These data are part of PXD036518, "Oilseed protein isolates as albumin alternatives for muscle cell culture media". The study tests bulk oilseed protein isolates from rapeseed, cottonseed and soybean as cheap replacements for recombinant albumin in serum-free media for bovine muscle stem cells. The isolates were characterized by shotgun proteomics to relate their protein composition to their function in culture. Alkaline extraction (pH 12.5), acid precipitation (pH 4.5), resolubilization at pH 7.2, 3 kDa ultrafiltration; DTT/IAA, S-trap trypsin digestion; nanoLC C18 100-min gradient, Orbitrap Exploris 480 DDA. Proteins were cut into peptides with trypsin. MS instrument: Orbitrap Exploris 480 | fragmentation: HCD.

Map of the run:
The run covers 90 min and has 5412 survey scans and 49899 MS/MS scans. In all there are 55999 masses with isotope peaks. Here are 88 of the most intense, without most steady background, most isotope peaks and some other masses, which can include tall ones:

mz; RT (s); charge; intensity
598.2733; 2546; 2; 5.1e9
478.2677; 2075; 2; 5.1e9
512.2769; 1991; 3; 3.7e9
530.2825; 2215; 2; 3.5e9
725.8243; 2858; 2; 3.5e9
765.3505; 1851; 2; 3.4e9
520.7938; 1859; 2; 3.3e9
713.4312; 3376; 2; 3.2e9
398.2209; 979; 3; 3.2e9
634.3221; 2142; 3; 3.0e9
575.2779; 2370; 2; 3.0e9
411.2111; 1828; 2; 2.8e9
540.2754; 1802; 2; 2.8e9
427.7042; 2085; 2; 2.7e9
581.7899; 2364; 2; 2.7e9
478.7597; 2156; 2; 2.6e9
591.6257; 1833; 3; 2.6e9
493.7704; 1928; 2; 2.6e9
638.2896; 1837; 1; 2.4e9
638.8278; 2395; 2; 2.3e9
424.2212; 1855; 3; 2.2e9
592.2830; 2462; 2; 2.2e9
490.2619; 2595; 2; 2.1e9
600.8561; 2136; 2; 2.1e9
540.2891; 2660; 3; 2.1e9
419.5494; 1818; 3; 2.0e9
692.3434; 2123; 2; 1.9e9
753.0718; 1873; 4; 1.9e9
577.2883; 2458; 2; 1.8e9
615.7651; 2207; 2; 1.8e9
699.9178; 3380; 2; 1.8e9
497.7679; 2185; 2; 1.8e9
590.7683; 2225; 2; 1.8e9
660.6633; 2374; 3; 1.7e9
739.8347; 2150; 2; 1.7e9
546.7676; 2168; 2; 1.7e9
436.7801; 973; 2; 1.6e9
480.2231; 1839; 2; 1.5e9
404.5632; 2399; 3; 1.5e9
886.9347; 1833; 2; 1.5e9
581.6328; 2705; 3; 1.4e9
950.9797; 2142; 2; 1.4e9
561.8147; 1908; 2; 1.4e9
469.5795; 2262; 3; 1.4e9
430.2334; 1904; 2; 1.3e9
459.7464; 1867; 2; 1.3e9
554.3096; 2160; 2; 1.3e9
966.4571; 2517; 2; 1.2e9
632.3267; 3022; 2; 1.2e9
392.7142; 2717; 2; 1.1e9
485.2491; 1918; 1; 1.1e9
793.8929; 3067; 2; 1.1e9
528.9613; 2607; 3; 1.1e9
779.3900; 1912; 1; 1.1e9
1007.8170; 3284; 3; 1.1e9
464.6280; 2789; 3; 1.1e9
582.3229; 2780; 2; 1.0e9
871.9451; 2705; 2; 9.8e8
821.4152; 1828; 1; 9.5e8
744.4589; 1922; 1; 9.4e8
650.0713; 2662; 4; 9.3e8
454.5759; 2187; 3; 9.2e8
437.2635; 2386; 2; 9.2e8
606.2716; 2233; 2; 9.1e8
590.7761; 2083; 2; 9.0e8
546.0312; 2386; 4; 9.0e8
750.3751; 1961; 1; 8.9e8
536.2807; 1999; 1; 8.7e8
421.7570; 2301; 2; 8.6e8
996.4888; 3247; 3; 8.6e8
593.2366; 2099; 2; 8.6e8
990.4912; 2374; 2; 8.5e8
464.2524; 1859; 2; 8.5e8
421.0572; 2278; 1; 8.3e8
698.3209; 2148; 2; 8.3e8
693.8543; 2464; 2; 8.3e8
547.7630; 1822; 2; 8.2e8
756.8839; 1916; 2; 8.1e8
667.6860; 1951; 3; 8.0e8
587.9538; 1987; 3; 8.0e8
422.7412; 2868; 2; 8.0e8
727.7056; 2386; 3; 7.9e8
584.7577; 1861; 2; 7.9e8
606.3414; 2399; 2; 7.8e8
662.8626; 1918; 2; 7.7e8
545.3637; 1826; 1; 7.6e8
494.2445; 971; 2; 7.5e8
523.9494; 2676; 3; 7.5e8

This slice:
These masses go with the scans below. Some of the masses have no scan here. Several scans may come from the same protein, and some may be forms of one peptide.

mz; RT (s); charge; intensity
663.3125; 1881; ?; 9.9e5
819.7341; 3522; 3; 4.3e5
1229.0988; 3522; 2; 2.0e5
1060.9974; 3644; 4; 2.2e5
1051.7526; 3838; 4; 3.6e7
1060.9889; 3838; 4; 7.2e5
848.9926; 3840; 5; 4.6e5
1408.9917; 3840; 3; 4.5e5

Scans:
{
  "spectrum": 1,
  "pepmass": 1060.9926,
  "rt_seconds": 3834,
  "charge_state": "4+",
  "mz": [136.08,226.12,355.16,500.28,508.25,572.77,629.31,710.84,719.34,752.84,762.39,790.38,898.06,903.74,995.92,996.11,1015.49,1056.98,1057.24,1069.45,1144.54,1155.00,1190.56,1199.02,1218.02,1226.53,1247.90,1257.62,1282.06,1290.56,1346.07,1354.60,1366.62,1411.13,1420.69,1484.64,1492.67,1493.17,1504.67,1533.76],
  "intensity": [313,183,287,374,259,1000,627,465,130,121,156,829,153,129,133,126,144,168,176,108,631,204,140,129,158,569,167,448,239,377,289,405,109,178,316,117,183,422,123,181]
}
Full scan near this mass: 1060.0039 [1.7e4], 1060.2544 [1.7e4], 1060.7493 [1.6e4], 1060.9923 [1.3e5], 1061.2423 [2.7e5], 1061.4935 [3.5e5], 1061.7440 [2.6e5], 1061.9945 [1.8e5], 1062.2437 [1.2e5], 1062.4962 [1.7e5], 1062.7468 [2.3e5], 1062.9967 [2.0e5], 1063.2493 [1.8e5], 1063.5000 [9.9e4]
Peptide call: not identified

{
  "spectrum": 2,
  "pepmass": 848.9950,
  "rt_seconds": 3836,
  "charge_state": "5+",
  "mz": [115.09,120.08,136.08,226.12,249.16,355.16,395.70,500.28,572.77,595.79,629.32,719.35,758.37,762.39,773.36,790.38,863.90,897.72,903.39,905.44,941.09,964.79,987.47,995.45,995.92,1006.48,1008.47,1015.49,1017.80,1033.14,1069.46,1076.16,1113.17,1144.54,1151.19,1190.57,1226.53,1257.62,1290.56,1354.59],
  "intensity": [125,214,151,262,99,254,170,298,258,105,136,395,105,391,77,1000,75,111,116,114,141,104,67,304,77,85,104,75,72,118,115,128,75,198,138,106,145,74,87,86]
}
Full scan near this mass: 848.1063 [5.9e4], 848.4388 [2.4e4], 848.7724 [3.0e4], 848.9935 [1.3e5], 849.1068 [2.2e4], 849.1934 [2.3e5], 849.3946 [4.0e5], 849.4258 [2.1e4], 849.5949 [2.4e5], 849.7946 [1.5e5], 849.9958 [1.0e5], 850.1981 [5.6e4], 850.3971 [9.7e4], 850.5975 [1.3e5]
Peptide call: no peptide assigned

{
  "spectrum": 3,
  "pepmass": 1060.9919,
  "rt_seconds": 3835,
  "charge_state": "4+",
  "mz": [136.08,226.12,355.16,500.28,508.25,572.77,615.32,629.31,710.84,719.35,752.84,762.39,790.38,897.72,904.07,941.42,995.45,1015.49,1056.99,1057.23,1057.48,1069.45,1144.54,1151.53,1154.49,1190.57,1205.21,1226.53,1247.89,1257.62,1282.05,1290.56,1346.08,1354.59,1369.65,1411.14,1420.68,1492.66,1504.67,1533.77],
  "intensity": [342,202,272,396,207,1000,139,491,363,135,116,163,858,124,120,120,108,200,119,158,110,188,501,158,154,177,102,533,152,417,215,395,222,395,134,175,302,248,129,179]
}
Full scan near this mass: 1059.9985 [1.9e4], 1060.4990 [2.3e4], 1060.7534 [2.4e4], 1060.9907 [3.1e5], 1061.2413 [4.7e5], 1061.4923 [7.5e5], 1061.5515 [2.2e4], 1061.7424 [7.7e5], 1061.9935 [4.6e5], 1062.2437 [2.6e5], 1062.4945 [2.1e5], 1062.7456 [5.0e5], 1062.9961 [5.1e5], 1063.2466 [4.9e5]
Peptide call: none found

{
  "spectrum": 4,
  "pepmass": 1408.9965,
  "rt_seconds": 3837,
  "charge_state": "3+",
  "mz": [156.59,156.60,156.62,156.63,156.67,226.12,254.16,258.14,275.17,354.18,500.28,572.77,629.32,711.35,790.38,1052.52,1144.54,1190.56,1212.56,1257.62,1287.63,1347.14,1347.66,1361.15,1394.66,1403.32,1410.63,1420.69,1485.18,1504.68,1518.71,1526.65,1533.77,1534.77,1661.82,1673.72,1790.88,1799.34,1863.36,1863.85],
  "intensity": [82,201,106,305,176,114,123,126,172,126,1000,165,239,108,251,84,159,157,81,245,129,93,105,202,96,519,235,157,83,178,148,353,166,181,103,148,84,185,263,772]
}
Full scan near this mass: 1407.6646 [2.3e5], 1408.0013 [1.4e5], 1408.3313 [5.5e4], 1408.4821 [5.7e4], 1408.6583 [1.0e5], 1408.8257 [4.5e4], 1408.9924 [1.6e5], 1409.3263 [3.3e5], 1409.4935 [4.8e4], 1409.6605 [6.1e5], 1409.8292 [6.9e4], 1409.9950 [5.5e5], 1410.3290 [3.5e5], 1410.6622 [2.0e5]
Peptide call: RPSYTNAPQEIYIQQGSGIFGMIFPGC[+57.0215]PSTFEEPQQK and a sodium ion in place of a proton (+21.982 Da), position not fixed by the fragments
How sure: possible
From: Glycinin G3 (GY3, P11828), if the peptide is right
Assignments: [(500.28, "y4"), (1863.85, "b33++ iso1"), (1403.32, "precursor-NH3+++"), (1526.65, "y13"), (1863.36, "b33++"), (790.38, "b7"), (1257.62, "b11"), (629.32, "y5"), (1534.77, "b13 iso1"), (275.17, "y2"), (1533.77, "b13"), (572.77, "b10++"), (1144.54, "b10"), (1420.69, "b12"), (1673.72, "y14"), (354.18, "int. PQQ"), (258.14, "y2-NH3"), (254.16, "b2"), (226.12, "int. PQ"), (1661.82, "b14"), (1052.52, "b19++"), (1212.56, "y10")]

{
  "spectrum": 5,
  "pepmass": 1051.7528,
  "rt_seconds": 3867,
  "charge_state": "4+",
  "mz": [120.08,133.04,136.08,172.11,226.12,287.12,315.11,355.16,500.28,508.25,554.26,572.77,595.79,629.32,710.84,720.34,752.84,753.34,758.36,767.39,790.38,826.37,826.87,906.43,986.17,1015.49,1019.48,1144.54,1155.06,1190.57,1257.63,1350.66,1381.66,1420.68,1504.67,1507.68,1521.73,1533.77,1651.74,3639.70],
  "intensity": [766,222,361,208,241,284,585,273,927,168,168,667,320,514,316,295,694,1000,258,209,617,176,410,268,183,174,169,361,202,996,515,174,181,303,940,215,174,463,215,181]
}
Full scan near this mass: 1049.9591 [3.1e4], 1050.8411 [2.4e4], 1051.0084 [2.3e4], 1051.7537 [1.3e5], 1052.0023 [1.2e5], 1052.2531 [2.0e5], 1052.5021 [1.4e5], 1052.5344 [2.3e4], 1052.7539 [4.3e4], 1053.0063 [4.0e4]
Peptide call: RPSYTNAPQEIYIQQGSGIFGMIFPGC[+57.0215]PSTFEEPQQK via the M+1 peak
How sure: possible
Not ruled out: RPSYTNAPQEIYIQ[+0.9840]QGSGIFGMIFPGC[+57.0215]PSTFEEPQQK, unlikely; RPSYTNAPQEIYIQQ[+0.9840]GSGIFGMIFPGC[+57.0215]PSTFEEPQQK, unlikely
From: Glycinin G3 (GY3, P11828)
Assignments for the leading candidate: [(753.34, "y13++ iso1"), (1190.57, "y10"), (1504.67, "y13"), (500.28, "y4"), (120.08, "F immonium"), (752.84, "y13++"), (572.77, "b10++"), (790.38, "b7"), (315.11, "int. PGC[+57.0215]"), (1257.63, "b11"), (629.32, "y5"), (1533.77, "b13"), (826.87, "y14++ iso1"), (136.08, "Y immonium"), (1144.54, "b10"), (595.79, "y10++"), (710.84, "b12++"), (1420.68, "b12"), (355.16, "int. PQE"), (758.36, "y6"), (226.12, "int. PQ"), (133.04, "C(cam) immonium"), (1651.74, "y14"), (767.39, "b13++"), (826.37, "y14++"), (1015.49, "b9"), (1521.73, "y27-NH3++"), (508.25, "b9++")]

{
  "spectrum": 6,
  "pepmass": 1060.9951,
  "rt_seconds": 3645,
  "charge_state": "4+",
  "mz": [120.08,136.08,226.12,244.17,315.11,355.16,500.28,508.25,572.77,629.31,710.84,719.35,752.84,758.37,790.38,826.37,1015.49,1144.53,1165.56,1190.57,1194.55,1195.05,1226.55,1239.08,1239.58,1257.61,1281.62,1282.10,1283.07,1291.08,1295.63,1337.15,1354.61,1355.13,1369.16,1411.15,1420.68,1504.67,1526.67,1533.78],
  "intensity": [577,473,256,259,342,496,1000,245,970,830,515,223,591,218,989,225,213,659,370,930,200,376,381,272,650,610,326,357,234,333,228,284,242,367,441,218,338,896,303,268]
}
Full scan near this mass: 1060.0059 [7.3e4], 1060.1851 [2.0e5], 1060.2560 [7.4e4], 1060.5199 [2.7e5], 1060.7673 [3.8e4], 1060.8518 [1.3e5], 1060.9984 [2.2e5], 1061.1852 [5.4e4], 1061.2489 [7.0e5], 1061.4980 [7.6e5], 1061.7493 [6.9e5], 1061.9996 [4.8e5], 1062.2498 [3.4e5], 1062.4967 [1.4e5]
Peptide call: no peptide assigned

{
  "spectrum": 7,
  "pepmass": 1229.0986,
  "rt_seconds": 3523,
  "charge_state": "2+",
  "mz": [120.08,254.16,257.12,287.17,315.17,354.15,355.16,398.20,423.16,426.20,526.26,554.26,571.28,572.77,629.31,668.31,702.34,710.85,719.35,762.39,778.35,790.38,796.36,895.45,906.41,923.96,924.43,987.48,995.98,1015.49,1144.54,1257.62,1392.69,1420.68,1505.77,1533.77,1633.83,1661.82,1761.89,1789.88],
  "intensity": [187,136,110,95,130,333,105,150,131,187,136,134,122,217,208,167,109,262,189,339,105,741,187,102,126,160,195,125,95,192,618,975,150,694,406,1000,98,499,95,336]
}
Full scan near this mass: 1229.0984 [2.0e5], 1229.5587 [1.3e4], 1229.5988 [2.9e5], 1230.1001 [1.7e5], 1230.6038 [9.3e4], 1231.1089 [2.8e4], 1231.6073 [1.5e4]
Peptide call: RPSYTNAPQEIYIQQGSGIFGM
How sure: confident
From: Glycinin G3 (GY3, P11828)
Assignments: [(1533.77, "b13"), (1257.62, "b11"), (790.38, "b7"), (1420.68, "b12"), (1144.54, "b10"), (1661.82, "b14"), (1505.77, "a13"), (762.39, "a7"), (1789.88, "b15"), (354.15, "y3"), (710.85, "b12++"), (629.31, "b11++"), (924.43, "y9"), (1015.49, "b9"), (719.35, "b6"), (796.36, "y8"), (120.08, "F immonium"), (426.20, "int. APQE"), (668.31, "y7"), (923.96, "b16++"), (1392.69, "a12"), (254.16, "b2"), (315.17, "int. GSGI"), (906.41, "y9-H2O"), (987.48, "b18-NH3++"), (257.12, "int. QQ"), (702.34, "b12-NH3++"), (778.35, "y8-H2O"), (355.16, "int. PQE"), (895.45, "b15++"), (1633.83, "a14"), (995.98, "b18++"), (1761.89, "a15")]

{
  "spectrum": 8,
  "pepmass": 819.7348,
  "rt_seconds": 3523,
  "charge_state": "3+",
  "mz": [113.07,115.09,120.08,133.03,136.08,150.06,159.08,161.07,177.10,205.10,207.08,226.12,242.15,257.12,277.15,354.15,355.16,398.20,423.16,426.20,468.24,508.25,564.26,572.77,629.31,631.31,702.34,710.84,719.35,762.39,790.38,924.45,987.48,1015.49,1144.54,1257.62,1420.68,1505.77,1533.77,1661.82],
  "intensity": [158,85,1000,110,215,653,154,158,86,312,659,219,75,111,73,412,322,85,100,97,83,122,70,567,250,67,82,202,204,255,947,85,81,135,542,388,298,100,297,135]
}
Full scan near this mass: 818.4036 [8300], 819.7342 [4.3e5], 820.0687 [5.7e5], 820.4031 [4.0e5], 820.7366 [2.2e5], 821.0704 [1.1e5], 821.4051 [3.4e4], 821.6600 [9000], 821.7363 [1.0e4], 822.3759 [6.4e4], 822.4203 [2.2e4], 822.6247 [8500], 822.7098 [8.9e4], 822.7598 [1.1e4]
Same neutral mass as scan 7, in a different charge state and at about the same time. Shared peaks include that scan's b10, b11, b11++, b12, b12++, b13, b14 and y3.
Peptide call: RPSYTNAPQEIYIQQGSGIFGM
How sure: confident
From: Glycinin G3 (GY3, P11828)
Assignments: [(120.08, "F immonium"), (790.38, "b7"), (207.08, "y2"), (150.06, "y1"), (572.77, "b10++"), (1144.54, "b10"), (354.15, "y3"), (1257.62, "b11"), (355.16, "int. PQE"), (205.10, "int. FG"), (1420.68, "b12"), (1533.77, "b13"), (762.39, "a7"), (629.31, "b11++"), (226.12, "int. PQ"), (136.08, "Y immonium"), (719.35, "b6"), (710.84, "b12++"), (1661.82, "b14"), (1015.49, "b9"), (508.25, "b9++"), (257.12, "int. QQ"), (1505.77, "a13"), (426.20, "int. APQE"), (177.10, "int. FG-CO"), (468.24, "int. PQEI"), (702.34, "b12-NH3++"), (242.15, "int. IQ"), (277.15, "int. IY"), (564.26, "b10-NH3++"), (631.31, "int. PQEIY")]

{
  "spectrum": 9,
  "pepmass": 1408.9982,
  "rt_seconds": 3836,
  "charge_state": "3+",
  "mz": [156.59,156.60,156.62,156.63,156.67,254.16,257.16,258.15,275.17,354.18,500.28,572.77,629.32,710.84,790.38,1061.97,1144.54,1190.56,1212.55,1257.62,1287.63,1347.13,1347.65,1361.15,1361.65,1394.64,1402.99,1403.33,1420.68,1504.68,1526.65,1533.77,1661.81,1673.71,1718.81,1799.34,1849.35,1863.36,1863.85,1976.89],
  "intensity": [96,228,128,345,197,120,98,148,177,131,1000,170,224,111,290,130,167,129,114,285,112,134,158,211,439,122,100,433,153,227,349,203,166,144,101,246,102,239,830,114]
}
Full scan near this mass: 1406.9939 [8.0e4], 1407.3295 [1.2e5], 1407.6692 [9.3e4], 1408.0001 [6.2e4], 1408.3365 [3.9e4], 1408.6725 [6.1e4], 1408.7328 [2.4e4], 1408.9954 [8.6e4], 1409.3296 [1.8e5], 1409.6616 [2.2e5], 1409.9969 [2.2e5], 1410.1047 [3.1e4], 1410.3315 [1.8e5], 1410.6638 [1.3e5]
Peptide call: RPSYTNAPQEIYIQQGSGIFGMIFPGC[+57.0215]PSTFEEPQQK + a sodium ion in place of a proton (+21.982 Da) (site open)
How sure: possible
From: Glycinin G3 (GY3, P11828), if the peptide is right
Assignments: [(500.28, "y4"), (1863.85, "b33++ iso1"), (1403.33, "precursor-NH3+++"), (1526.65, "y13"), (790.38, "b7"), (1257.62, "b11"), (1863.36, "b33++"), (629.32, "y5"), (1533.77, "b13"), (275.17, "y2"), (572.77, "b10++"), (1144.54, "b10"), (1661.81, "b14"), (1420.68, "b12"), (258.15, "y2-NH3"), (1673.71, "y14"), (354.18, "int. PQQ"), (1394.64, "y25-NH3++"), (254.16, "b2"), (1212.55, "y10"), (710.84, "b12++"), (1402.99, "precursor-H2O+++"), (257.16, "y2-H2O")]

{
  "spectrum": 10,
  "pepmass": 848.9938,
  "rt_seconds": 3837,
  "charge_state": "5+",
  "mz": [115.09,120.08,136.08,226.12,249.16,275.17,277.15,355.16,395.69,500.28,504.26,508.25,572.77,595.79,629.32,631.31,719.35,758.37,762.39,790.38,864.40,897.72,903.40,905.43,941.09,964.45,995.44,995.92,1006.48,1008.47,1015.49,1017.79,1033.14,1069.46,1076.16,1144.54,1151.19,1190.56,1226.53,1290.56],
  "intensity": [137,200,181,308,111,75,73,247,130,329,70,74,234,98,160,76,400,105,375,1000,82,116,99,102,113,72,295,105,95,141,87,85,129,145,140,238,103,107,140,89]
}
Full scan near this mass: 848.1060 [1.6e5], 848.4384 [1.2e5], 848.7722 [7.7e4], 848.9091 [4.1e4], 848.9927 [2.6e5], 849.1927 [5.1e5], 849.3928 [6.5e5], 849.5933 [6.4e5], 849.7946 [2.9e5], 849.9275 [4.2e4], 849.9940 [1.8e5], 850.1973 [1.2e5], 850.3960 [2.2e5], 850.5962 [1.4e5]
Peptide call: not identified

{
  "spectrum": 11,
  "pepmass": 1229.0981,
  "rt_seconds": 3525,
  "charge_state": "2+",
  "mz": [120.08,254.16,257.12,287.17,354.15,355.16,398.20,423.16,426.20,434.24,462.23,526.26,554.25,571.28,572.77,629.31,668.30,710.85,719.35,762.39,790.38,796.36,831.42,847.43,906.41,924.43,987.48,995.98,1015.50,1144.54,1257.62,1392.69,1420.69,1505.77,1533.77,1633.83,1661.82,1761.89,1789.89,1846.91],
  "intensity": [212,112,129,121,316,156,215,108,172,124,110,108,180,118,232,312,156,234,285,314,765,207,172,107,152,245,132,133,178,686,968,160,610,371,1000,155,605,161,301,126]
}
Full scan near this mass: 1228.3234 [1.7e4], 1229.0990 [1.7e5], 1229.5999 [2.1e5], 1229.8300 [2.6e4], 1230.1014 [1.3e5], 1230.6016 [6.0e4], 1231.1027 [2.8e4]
Same neutral mass as scan 8, at another charge and at about the same time. The peaks in common include scan 8's b10, b11, b11++, b12, b12++, b13, b14 and y3.
Peptide call: RPSYTNAPQEIYIQQGSGIFGM
How sure: confident
From: Glycinin G3 (GY3, P11828)
Assignments: [(1533.77, "b13"), (1257.62, "b11"), (790.38, "b7"), (1144.54, "b10"), (1420.69, "b12"), (1661.82, "b14"), (1505.77, "a13"), (354.15, "y3"), (762.39, "a7"), (629.31, "b11++"), (1789.89, "b15"), (719.35, "b6"), (924.43, "y9"), (710.85, "b12++"), (120.08, "F immonium"), (796.36, "y8"), (1015.50, "b9"), (426.20, "int. APQE"), (831.42, "b14++"), (1761.89, "a15"), (1392.69, "a12"), (668.30, "y7"), (355.16, "int. PQE"), (1633.83, "a14"), (906.41, "y9-H2O"), (995.98, "b18++"), (257.12, "int. QQ"), (1846.91, "b16"), (254.16, "b2")]

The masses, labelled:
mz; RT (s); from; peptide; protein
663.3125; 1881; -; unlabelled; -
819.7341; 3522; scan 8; RPSYTNAPQEIYIQQGSGIFGM; GY3
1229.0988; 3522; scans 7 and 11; RPSYTNAPQEIYIQQGSGIFGM; GY3
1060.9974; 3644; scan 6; unlabelled; -
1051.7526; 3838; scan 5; RPSYTNAPQEIYIQQGSGIFGMIFPGC[+57.0215]PSTFEEPQQK via the M+1 peak (modification uncertain); GY3
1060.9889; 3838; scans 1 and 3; unlabelled; -
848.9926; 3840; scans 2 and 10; unlabelled; -
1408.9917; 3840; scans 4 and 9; RPSYTNAPQEIYIQQGSGIFGMIFPGC[+57.0215]PSTFEEPQQK, carrying a sodium ion in place of a proton (+21.982 Da) at an undetermined site (only a guess); GY3, if the peptide is right

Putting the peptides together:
- Scans 5, 7, 8 and 11: 2 peptides of Glycinin G3 (GY3, P11828). These scans cover residues 81-117 of its 481 residues. Scans 4 and 9 may belong here too.